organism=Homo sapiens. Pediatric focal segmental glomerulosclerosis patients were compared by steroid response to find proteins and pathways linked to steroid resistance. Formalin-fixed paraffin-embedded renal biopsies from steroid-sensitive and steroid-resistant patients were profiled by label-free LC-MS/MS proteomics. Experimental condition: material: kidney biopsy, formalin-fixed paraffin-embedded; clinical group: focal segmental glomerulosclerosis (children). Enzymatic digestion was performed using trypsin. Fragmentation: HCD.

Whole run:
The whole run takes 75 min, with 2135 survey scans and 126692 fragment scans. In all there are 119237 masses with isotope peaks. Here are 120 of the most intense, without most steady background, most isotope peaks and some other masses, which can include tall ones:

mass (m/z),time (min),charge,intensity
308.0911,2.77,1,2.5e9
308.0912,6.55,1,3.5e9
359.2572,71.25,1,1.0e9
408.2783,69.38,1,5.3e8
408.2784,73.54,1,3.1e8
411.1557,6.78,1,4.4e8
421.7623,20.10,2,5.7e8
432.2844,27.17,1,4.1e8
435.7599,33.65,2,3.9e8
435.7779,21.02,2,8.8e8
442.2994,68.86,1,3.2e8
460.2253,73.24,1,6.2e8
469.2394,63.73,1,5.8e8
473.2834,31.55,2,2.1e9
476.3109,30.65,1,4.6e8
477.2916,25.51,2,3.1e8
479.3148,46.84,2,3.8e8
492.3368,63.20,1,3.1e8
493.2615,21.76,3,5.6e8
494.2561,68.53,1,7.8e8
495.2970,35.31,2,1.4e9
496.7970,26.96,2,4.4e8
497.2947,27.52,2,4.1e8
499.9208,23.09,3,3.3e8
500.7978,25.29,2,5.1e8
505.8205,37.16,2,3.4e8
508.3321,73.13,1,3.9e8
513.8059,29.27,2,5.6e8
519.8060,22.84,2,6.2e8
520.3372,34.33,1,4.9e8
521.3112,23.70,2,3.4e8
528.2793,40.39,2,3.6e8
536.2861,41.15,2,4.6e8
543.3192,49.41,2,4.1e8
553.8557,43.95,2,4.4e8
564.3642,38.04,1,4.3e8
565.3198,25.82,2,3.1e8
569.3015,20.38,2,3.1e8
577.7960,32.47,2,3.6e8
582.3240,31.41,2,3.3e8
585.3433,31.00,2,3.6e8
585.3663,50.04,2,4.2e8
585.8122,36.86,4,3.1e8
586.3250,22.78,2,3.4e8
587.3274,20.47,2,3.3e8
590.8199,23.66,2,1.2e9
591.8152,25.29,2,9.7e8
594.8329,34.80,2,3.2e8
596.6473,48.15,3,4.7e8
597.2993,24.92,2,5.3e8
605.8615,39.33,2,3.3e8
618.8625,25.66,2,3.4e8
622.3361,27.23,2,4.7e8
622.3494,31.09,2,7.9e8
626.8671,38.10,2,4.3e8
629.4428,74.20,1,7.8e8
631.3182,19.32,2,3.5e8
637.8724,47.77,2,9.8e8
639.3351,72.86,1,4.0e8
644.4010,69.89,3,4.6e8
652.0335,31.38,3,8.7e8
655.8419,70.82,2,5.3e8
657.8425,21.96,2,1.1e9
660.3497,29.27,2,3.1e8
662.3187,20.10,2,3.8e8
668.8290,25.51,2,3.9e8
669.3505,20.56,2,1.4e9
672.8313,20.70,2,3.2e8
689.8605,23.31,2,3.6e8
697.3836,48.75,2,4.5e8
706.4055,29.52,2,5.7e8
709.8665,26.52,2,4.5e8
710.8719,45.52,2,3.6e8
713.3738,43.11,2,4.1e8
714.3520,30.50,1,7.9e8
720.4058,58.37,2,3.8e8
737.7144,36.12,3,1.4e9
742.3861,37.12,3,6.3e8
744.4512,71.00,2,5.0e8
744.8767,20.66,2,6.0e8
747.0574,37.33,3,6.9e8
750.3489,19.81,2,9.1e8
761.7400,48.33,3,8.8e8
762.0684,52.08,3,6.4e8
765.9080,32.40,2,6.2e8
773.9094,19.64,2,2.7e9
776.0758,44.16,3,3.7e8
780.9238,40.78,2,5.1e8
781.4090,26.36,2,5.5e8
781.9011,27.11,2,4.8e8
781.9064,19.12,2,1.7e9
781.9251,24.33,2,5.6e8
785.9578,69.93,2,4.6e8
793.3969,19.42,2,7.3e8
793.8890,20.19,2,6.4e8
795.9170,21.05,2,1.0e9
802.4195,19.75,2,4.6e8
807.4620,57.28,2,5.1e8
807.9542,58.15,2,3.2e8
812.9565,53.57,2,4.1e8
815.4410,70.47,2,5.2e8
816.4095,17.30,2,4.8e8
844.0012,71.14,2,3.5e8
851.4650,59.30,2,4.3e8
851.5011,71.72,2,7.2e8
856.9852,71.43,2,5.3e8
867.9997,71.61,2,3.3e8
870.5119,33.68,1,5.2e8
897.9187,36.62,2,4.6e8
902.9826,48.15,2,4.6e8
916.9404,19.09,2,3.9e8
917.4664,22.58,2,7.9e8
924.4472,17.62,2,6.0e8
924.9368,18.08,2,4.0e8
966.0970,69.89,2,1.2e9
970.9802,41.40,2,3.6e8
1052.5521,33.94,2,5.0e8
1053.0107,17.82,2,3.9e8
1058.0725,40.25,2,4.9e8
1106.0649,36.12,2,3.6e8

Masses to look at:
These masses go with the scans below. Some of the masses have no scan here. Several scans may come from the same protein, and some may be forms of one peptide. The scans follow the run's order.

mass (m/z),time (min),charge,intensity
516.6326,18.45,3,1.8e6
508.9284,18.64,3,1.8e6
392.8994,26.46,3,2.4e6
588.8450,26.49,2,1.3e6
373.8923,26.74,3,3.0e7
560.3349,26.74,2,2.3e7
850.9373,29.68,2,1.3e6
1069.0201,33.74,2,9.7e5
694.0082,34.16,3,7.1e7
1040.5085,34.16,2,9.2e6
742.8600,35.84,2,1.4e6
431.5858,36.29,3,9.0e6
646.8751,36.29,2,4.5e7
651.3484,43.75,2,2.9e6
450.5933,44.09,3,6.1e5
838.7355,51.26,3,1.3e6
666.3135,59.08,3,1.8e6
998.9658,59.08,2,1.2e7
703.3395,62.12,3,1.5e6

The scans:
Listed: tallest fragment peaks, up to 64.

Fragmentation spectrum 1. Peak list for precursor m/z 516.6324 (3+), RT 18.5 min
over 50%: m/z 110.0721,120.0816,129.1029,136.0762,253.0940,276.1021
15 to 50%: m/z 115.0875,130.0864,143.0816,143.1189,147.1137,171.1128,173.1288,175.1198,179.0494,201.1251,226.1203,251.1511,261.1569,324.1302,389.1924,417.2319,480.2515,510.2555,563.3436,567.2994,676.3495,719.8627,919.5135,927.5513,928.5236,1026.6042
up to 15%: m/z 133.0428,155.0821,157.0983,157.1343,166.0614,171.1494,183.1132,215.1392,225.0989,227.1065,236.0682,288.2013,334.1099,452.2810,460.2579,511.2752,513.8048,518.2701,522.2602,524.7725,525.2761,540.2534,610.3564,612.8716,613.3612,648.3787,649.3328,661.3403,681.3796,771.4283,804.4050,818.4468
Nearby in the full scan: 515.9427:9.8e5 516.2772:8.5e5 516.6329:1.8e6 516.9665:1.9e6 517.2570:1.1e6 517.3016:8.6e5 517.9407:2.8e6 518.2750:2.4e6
Potential peptides:
1) DHAVVVGVYR(+14.02)PPPK, probability 70%
From: rRNA 2'-O-methyltransferase fibrillarin (FBL, P22087), if the peptide is right
What each peak is:
- 110.0721: Imm-H
- 129.1029: y1-H2O+
- 130.0864: y1-NH3+
- 136.0762: Imm-Y
- 147.1137: y1+
- 171.1128: y3++
- 225.0989: a2+
- 253.0940: b2+
- 324.1302: b3+
- 513.8048: y9++
- 522.2602: b5+
- 563.3436: y10++
- 612.8716: y11++
- 927.5513: y8+
- 1026.6042: y9+

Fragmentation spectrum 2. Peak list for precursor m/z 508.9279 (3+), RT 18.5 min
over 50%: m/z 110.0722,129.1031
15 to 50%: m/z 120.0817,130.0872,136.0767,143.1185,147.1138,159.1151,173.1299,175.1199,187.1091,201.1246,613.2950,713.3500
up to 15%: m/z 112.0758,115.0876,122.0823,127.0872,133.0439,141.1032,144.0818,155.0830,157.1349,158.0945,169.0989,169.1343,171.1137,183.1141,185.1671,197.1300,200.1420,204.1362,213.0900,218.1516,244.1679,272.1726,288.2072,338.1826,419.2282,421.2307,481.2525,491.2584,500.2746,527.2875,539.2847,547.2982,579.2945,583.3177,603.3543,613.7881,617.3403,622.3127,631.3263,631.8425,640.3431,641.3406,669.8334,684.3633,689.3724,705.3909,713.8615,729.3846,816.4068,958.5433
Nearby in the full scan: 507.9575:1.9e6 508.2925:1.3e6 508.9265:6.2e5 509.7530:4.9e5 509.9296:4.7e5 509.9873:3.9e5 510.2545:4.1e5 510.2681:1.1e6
Potential peptides: not identified

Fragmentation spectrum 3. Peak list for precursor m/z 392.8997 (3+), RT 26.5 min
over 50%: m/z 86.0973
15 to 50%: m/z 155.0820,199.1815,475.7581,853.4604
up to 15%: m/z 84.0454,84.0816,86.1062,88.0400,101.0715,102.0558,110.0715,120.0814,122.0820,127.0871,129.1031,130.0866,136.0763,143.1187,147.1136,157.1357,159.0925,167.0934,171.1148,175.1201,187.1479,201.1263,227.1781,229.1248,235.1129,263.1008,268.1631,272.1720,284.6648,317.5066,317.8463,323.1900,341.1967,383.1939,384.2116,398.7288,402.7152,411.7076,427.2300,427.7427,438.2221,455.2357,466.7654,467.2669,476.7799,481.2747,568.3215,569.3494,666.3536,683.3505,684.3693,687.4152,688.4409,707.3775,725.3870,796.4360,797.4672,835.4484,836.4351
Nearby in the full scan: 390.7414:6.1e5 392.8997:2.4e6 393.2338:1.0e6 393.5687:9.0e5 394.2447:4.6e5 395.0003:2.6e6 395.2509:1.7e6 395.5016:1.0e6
Potential peptides:
1) LLPGLDLNH(+57.02)K, probability 90%
From: Neprilysin (MME, P08473)
What each peak is:
- 84.0816: Imm-K-NH3
- 86.0973: Imm-L/I
- 88.0400: Imm-D
- 110.0715: Imm-H
- 127.0871: internal-PG-CO
- 129.1031: y1-H2O+
- 130.0866: y1-NH3+
- 143.1187: internal-GL-CO
- 147.1136: y1+
- 155.0820: internal-PG
- 171.1148: internal-GL
- 199.1815: a2+
- 227.1781: b2+
- 284.6648: y4++
- 317.5066: y8+++
- 341.1967: y2+
- 383.1939: internal-PGLD
- 427.2300: y7++
- 455.2357: y3+
- 475.7581: y8++
- 568.3215: y4+
- 683.3505: y5+
- 796.4360: y6+
- 835.4484: y7-H2O+
- 836.4351: y7-NH3+
- 853.4604: y7+

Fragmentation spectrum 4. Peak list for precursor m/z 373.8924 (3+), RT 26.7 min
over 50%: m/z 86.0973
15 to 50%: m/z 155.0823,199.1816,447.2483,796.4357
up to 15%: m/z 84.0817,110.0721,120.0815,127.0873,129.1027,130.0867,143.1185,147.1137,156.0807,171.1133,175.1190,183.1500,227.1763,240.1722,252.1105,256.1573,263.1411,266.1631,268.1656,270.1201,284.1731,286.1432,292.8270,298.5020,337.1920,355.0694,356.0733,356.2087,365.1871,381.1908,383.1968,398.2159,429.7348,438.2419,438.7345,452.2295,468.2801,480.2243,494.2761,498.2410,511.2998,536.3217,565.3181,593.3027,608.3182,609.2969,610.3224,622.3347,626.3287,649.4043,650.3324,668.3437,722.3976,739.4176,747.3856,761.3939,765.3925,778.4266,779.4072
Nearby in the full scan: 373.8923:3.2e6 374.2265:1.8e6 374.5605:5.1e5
Compared with scan 3, the neutral mass is about 57.02 Da lighter. Shared peaks include scan 3's b2+ and y1+. Shifted by that mass, divided by the ion's charge: scan 3's y2+ to 284.1731, y3+ to 398.2159, y4+ to 511.2998, y4++ to 256.1573, y5+ to 626.3287.
Potential peptides:
1) LLPGLDLNHK, probability 99%
From: Neprilysin (MME, P08473)
What each peak is:
- 84.0817: Imm-K-NH3
- 86.0973: Imm-L/I
- 110.0721: Imm-H
- 127.0873: internal-PG-CO
- 129.1027: y1-H2O+
- 130.0867: y1-NH3+
- 143.1185: internal-GL-CO
- 147.1137: y1+
- 155.0823: internal-PG
- 171.1133: internal-GL
- 199.1816: a2+
- 227.1763: b2+
- 252.1105: internal-NH
- 256.1573: y4++
- 266.1631: y2-H2O+
- 268.1656: internal-LPG
- 284.1731: y2+
- 286.1432: internal-GLD
- 298.5020: y8+++
- 381.1908: y3-NH3+
- 383.1968: internal-PGLD
- 398.2159: y3+
- 438.2419: y8-H2O++
- 438.7345: y8-NH3++
- 447.2483: y8++
- 480.2243: internal-DLNH
- 494.2761: y4-NH3+
- 511.2998: y4+
- 608.3182: y5-H2O+
- 609.2969: y5-NH3+
- 610.3224: internal-PGLDLN
- 626.3287: y5+
- 739.4176: y6+
- 778.4266: y7-H2O+
- 779.4072: y7-NH3+
- 796.4357: y7+

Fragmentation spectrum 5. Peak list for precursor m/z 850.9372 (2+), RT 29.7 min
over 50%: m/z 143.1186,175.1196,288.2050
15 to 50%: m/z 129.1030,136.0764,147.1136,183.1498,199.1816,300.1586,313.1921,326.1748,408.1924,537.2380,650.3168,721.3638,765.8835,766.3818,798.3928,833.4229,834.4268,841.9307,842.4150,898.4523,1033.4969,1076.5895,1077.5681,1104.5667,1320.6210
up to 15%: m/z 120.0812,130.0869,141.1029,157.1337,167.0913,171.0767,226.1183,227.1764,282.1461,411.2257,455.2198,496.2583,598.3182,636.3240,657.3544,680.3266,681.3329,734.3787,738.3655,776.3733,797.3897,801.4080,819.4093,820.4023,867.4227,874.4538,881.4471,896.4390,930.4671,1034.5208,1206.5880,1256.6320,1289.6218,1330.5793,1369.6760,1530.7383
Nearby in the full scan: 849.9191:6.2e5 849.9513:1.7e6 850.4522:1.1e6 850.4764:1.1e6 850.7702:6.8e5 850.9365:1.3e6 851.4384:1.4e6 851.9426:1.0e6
Potential peptides:
1) (+57.02)-LPIDENQLALEM(+15.99)NK, probability 90%
From: Neprilysin (MME, P08473)
What each peak is:
- 129.1030: y1-H2O+
- 130.0869: y1-NH3+
- 143.1186: a1+
- 147.1136: y1+
- 326.1748: internal-PID
- 408.1924: y3+
- 537.2380: y4+
- 650.3168: y5+
- 721.3638: y6+
- 765.8835: y13++
- 766.3818: y13++ 13C
- 834.4268: y7+
- 841.9307: prec-H2O++
- 842.4150: prec-NH3++
- 867.4227: b7+
- 1034.5208: b9-NH3+
- 1320.6210: y11+
- 1530.7383: y13+

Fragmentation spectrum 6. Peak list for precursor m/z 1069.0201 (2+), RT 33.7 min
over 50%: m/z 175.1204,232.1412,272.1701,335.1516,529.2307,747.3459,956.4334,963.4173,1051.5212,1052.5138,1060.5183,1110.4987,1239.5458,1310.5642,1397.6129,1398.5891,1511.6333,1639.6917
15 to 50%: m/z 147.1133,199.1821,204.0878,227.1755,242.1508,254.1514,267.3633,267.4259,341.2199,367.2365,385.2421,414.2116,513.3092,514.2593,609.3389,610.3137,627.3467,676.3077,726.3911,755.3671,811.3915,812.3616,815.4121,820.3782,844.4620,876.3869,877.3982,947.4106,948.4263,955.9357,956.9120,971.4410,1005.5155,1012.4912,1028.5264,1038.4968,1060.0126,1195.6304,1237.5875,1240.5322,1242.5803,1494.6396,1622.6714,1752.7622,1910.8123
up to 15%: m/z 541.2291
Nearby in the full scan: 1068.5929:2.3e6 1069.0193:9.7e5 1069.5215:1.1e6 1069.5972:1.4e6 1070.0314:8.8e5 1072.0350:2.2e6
Potential peptides:
1) IIGTLQNSAEFSEAFH(+57.02)C(+57.02)R, probability 90%
From: Neprilysin (MME, P08473)
What each peak is:
- 175.1204: y1+
- 199.1821: a2+
- 227.1755: b2+
- 242.1508: internal-LQ
- 335.1516: y2+
- 367.2365: b4-H2O+
- 385.2421: b4+
- 529.2307: y3+
- 676.3077: y4+
- 747.3459: y5+
- 876.3869: y6+
- 877.3982: y6+ 13C
- 947.4106: y16-NH3++
- 955.9357: y16++
- 956.4334: y16++ 13C
- 963.4173: y7+
- 1012.4912: y17++
- 1060.0126: prec-H2O++
- 1060.5183: prec-NH3++
- 1110.4987: y8+
- 1239.5458: y9+
- 1310.5642: y10+
- 1397.6129: y11+
- 1494.6396: y12-NH3+
- 1511.6333: y12+
- 1622.6714: y13-NH3+
- 1639.6917: y13+
- 1752.7622: y14+
- 1910.8123: y16+

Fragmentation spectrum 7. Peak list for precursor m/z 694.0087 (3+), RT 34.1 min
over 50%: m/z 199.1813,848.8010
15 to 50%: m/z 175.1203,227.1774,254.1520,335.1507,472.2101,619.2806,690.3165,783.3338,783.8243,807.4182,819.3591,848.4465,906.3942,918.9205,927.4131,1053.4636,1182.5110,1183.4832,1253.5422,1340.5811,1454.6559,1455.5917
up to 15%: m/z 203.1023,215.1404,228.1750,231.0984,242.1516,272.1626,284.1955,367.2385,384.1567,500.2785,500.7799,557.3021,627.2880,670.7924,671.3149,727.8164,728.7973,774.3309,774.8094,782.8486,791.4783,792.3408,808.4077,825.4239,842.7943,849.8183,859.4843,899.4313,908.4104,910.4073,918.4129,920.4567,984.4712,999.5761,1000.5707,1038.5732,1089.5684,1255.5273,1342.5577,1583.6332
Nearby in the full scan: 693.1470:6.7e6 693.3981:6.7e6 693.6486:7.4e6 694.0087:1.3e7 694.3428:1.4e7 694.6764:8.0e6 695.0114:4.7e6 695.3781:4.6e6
Compared with scan 6, the neutral mass is about 57.02 Da lighter. Shared peaks include scan 6's b2+, y1+ and y2+. Shifted by that mass: that scan's y3+ to 472.2101, y4+ to 619.2806, y5+ to 690.3165, y6+ to 819.3591, y7+ to 906.3942.
Potential peptides:
1) IIGTLQNSAEFSEAFHC(+57.02)R, probability 99%
From: Neprilysin (MME, P08473)
What each peak is:
- 175.1203: y1+
- 199.1813: a2+
- 215.1404: internal-TL
- 227.1774: b2+
- 242.1516: internal-LQ
- 254.1520: internal-IGT-H2O
- 272.1626: internal-IGT
- 284.1955: b3+
- 335.1507: y2+
- 367.2385: b4-H2O+
- 472.2101: y3+
- 619.2806: y4+
- 670.7924: y11++
- 690.3165: y5+
- 727.8164: y12++
- 782.8486: y13-H2O++
- 783.3338: y13-NH3++
- 819.3591: y6+
- 906.3942: y7+
- 918.4129: y16-H2O++
- 918.9205: y16-NH3++
- 927.4131: y16++
- 1053.4636: y8+
- 1182.5110: y9+
- 1253.5422: y10+
- 1340.5811: y11+

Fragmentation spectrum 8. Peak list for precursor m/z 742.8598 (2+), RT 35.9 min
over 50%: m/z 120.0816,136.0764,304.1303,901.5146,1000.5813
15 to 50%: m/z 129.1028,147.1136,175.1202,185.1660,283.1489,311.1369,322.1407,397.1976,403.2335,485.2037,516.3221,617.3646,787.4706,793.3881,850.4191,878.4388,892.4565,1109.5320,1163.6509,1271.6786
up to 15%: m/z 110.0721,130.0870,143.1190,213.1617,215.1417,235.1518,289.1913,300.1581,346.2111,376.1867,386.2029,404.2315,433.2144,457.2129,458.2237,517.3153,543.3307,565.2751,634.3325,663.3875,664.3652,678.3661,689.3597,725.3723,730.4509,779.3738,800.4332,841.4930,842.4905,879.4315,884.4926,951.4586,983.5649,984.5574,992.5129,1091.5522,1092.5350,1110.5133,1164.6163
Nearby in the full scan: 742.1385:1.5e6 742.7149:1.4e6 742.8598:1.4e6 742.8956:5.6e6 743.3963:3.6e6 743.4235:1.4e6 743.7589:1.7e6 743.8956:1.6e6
Potential peptides:
1) (+27.99)-ALYGTTSETATWR, probability 40%
From: Neprilysin (MME, P08473), if the peptide is right
What each peak is:
- 136.0764: Imm-Y
- 175.1202: y1+
- 376.1867: b3+
- 433.2144: b4+
- 634.3325: y5+
- 850.4191: y7+
- 951.4586: y8+
- 1109.5320: y10+

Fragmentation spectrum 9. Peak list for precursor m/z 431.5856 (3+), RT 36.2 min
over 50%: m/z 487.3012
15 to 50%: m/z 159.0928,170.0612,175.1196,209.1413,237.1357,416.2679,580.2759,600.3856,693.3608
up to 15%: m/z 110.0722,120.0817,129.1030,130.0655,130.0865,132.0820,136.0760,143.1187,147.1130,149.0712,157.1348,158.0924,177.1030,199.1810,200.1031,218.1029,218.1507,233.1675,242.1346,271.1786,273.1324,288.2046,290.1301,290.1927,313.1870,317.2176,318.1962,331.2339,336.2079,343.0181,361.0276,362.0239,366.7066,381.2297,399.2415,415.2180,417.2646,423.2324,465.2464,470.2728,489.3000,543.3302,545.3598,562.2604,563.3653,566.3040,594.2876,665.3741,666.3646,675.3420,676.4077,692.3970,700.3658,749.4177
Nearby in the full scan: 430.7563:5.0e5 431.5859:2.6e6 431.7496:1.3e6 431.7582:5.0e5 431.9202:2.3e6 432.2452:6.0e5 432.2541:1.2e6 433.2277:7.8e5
Potential peptides:
1) HVVEDLIAQIR, probability 99%
From: Neprilysin (MME, P08473)
What each peak is:
- 110.0722: Imm-H
- 158.0924: y1-NH3+
- 175.1196: y1+
- 200.1031: internal-AQ
- 209.1413: a2+
- 237.1357: b2+
- 271.1786: y2-NH3+
- 288.2046: y2+
- 313.1870: internal-IAQ
- 318.1962: b3-H2O+
- 336.2079: b3+
- 399.2415: y3-NH3+
- 416.2679: y3+
- 465.2464: b4+
- 470.2728: y4-NH3+
- 487.3012: y4+
- 562.2604: b5-H2O+
- 580.2759: b5+
- 600.3856: y5+
- 693.3608: b6+

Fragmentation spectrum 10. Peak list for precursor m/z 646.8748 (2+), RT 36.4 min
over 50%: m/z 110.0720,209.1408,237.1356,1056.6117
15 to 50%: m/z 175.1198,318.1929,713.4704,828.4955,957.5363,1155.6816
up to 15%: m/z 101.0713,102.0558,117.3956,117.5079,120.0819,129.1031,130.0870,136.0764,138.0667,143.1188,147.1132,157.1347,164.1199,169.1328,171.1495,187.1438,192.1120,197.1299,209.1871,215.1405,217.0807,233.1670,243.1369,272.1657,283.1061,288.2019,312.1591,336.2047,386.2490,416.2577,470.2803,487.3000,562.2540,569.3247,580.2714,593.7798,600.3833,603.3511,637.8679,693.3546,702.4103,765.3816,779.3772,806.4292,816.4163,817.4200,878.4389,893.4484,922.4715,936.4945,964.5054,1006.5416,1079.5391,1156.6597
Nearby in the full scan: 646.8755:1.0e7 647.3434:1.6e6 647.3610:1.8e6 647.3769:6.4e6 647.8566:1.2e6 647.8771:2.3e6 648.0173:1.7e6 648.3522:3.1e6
Same neutral mass as scan 9, in a different charge state and at about the same time. Recurring here: that scan's b3+, b5+, b6+, y1+, y2+, y3+, y4+ and y5+.
Potential peptides:
1) HVVEDLIAQIR, probability 99%
From: Neprilysin (MME, P08473)
What each peak is:
- 101.0713: Imm-Q
- 102.0558: Imm-E
- 110.0720: Imm-H
- 175.1198: y1+
- 209.1408: a2+
- 237.1356: b2+
- 288.2019: y2+
- 318.1929: b3-H2O+
- 336.2047: b3+
- 416.2577: y3+
- 470.2803: y4-NH3+
- 487.3000: y4+
- 562.2540: b5-H2O+
- 569.3247: y10-H2O++
- 580.2714: b5+
- 600.3833: y5+
- 637.8679: prec-H2O++
- 693.3546: b6+
- 713.4704: y6+
- 806.4292: b7+
- 828.4955: y7+
- 957.5363: y8+
- 1056.6117: y9+
- 1155.6816: y10+

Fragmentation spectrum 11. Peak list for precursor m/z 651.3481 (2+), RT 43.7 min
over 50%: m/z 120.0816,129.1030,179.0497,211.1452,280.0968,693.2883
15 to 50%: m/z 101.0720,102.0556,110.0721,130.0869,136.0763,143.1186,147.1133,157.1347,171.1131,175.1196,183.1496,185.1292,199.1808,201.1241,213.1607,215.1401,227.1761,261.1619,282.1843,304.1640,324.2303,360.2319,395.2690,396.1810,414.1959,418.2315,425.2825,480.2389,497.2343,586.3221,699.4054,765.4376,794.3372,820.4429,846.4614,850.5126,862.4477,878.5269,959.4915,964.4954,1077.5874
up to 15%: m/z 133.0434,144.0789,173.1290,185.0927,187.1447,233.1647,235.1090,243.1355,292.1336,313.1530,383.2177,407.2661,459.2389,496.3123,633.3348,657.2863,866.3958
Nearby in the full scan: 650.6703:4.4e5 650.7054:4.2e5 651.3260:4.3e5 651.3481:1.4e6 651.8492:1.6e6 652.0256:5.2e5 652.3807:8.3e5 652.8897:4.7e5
Potential peptides:
1) AIPLITPGSATTC(+57.02), probability 99%
From: FXYD domain-containing ion transport regulator 4 (FXYD4, P59646)
What each peak is:
- 133.0434: Imm-C(cam)
- 157.1347: a2+
- 179.0497: y1+
- 185.1292: b2+
- 280.0968: y2+
- 282.1843: b3+
- 313.1530: internal-PGSA
- 324.2303: internal-IPL
- 395.2690: b4+
- 693.2883: y7+
- 794.3372: y8+
- 850.5126: b9+

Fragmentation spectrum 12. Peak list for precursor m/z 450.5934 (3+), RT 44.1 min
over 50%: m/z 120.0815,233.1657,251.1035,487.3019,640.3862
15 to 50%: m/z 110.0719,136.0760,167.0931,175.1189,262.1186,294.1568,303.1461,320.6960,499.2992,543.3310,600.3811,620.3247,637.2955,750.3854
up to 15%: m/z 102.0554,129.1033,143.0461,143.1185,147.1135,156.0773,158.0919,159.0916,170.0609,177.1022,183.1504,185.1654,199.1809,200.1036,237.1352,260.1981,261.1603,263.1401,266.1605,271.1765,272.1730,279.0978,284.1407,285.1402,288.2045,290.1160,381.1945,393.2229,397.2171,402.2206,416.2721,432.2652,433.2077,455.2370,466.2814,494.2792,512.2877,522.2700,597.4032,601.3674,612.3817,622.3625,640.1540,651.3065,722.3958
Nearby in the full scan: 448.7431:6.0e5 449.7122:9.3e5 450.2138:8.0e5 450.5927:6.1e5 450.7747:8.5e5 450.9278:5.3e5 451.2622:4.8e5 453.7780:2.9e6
Relative to scan 10, the neutral mass is about 57.02 Da heavier. The peaks in common include scan 10's y1+, y2+, y4+ and y5+. Moved by the same mass: that scan's b2+ to 294.1568, b3+ to 393.2229, b5+ to 637.2955, b6+ to 750.3854.
Potential peptides:
1) H(+57.02)VVEDLIAQIR, probability 55%
2) (+57.02)-HVVEDLIAQIR, probability 15%
The peaks do not settle the modification site.
From: Neprilysin (MME, P08473), if the peptide is right
What each peak is (top candidate):
- 102.0554: Imm-E
- 110.0719: Imm-H
- 158.0919: y1-NH3+
- 167.0931: a1+
- 175.1189: y1+
- 266.1605: a2+
- 271.1765: y2-NH3+
- 288.2045: y2+
- 294.1568: b2+
- 393.2229: b3+
- 487.3019: y4+
- 522.2700: b4+
- 600.3811: y5+
- 637.2955: b5+
- 750.3854: b6+

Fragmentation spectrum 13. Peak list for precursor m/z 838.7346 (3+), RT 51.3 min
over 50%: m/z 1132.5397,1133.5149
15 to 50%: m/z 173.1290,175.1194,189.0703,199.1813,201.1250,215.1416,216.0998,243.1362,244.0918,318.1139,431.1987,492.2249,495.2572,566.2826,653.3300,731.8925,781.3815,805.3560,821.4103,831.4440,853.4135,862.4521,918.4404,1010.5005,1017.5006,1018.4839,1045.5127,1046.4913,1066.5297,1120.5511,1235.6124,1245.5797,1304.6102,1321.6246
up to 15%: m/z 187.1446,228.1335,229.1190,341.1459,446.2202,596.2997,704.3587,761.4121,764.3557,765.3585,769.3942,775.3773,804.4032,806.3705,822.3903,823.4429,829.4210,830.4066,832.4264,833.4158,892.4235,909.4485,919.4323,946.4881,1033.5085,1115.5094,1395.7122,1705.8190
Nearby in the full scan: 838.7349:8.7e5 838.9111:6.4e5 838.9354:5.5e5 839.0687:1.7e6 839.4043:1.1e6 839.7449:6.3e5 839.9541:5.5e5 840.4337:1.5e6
Potential peptides:
1) NFNK(+14.02)DGDLVDWWTQQSASNFK, probability 55%
2) NFNKD(+14.02)GDLVDWWTQQSASNFK, probability 15%
3) NFNKDGD(+14.02)LVDWWTQQSASNFK, probability 15%
The peaks do not settle the modification site.
From: Neprilysin (MME, P08473)
What each peak is (top candidate):
- 446.2202: y8-H2O++
- 495.2572: y4+
- 566.2826: y5+
- 653.3300: y6+
- 764.3557: y7-NH3+
- 781.3815: y7+
- 805.3560: b7+
- 892.4235: y8-NH3+
- 909.4485: y8+
- 918.4404: b8+
- 1010.5005: y9+
- 1017.5006: b9+
- 1115.5094: b10-NH3+
- 1132.5397: b10+

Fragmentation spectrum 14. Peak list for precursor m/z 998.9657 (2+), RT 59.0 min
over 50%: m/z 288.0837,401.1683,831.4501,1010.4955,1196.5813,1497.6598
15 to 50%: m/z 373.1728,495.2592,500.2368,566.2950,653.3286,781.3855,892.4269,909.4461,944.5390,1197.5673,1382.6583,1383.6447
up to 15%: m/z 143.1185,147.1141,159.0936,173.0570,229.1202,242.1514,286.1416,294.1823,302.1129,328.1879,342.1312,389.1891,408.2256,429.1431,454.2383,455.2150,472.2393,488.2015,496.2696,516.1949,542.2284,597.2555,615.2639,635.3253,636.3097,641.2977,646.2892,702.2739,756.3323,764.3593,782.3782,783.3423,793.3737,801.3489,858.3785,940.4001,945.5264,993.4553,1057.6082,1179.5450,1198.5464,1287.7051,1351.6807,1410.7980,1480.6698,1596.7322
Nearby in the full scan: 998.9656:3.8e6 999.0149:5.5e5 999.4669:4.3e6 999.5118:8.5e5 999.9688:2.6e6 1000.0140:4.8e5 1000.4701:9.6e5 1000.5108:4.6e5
Potential peptides:
1) DGDLVDWWTQQSASNFK, probability 99%
From: Neprilysin (MME, P08473)
What each peak is:
- 147.1141: y1+
- 159.0936: Imm-W
- 173.0570: b2+
- 229.1202: internal-DL
- 286.1416: internal-GDL
- 288.0837: b3+
- 294.1823: y2+
- 302.1129: internal-DW
- 328.1879: internal-DLV
- 373.1728: a4+
- 401.1683: b4+
- 408.2256: y3+
- 472.2393: a5+
- 495.2592: y4+
- 500.2368: b5+
- 566.2950: y5+
- 597.2555: b6-H2O+
- 615.2639: b6+
- 653.3286: y6+
- 764.3593: y7-NH3+
- 781.3855: y7+
- 801.3489: b7+
- 892.4269: y8-NH3+
- 909.4461: y8+
- 1010.4955: y9+
- 1179.5450: y10-NH3+
- 1196.5813: y10+
- 1382.6583: y11+

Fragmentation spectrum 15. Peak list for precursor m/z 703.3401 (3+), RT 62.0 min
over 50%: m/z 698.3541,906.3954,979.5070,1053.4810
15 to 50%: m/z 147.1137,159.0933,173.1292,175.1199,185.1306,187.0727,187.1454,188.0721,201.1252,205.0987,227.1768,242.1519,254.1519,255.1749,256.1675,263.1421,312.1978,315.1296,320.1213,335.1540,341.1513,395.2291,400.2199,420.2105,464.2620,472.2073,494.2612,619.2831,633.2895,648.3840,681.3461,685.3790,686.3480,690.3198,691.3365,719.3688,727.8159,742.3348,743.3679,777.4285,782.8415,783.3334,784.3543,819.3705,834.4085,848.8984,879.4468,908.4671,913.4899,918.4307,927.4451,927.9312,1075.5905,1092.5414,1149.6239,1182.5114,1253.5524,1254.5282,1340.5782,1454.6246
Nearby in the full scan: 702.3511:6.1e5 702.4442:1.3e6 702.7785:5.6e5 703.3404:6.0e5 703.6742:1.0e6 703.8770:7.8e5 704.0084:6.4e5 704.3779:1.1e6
Against scan 7, the neutral mass is about 27.99 Da heavier. Recurring here: that scan's y5+, y6+, y7+, y8+, y9+, y10+, y11+ and y12++. Shifted by that mass: scan 7's b2+ to 255.1749, b3+ to 312.1978.
Potential peptides:
1) (+27.99)-IIGTLQNSAEFSEAFHC(+57.02)R, probability 85%
From: Neprilysin (MME, P08473)
What each peak is:
- 175.1199: y1+
- 227.1768: a2+
- 255.1749: b2+
- 312.1978: b3+
- 335.1540: y2+
- 395.2291: b4-H2O+
- 400.2199: internal-GTLQ
- 472.2073: y3+
- 619.2831: y4+
- 690.3198: y5+
- 727.8159: y12++
- 782.8415: y13-H2O++
- 783.3334: y13-NH3++
- 819.3705: y6+
- 906.3954: y7+
- 918.4307: y16-H2O++
- 1053.4810: y8+
- 1182.5114: y9+
- 1253.5524: y10+
- 1340.5782: y11+
- 1454.6246: y12+

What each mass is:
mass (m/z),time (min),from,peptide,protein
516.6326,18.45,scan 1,DHAVVVGVYR(+14.02)PPPK (uncertain),"FBL, if the peptide is right"
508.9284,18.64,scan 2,unlabelled,-
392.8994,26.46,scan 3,LLPGLDLNH(+57.02)K,MME
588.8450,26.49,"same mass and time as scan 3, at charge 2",LLPGLDLNH(+57.02)K,MME
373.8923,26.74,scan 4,LLPGLDLNHK,MME
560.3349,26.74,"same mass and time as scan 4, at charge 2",LLPGLDLNHK,MME
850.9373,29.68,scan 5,(+57.02)-LPIDENQLALEM(+15.99)NK,MME
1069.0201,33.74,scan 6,IIGTLQNSAEFSEAFH(+57.02)C(+57.02)R,MME
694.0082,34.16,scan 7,IIGTLQNSAEFSEAFHC(+57.02)R,MME
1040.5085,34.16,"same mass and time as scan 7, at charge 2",IIGTLQNSAEFSEAFHC(+57.02)R,MME
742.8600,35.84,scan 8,(+27.99)-ALYGTTSETATWR (only a guess),"MME, if the peptide is right"
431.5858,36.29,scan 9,HVVEDLIAQIR,MME
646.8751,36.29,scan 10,HVVEDLIAQIR,MME
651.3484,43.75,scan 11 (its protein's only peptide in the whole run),AIPLITPGSATTC(+57.02),FXYD4 (rests on one peptide)
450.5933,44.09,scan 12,H(+57.02)VVEDLIAQIR (uncertain),"MME, if the peptide is right"
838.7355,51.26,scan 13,NFNK(+14.02)DGDLVDWWTQQSASNFK (site uncertain),MME
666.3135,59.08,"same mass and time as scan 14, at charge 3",DGDLVDWWTQQSASNFK,MME
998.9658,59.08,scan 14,DGDLVDWWTQQSASNFK,MME
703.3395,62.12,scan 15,(+27.99)-IIGTLQNSAEFSEAFHC(+57.02)R,MME

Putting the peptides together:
- Scans 3, 4, 5, 6, 7, 9, 10, 13, 14 and 15: 6 peptides of Neprilysin (MME, P08473). These scans cover residues 262-275, 438-448, 596-616, 674-683 and 719-736 of its 750 residues. Scans 8 and 12 may belong here too.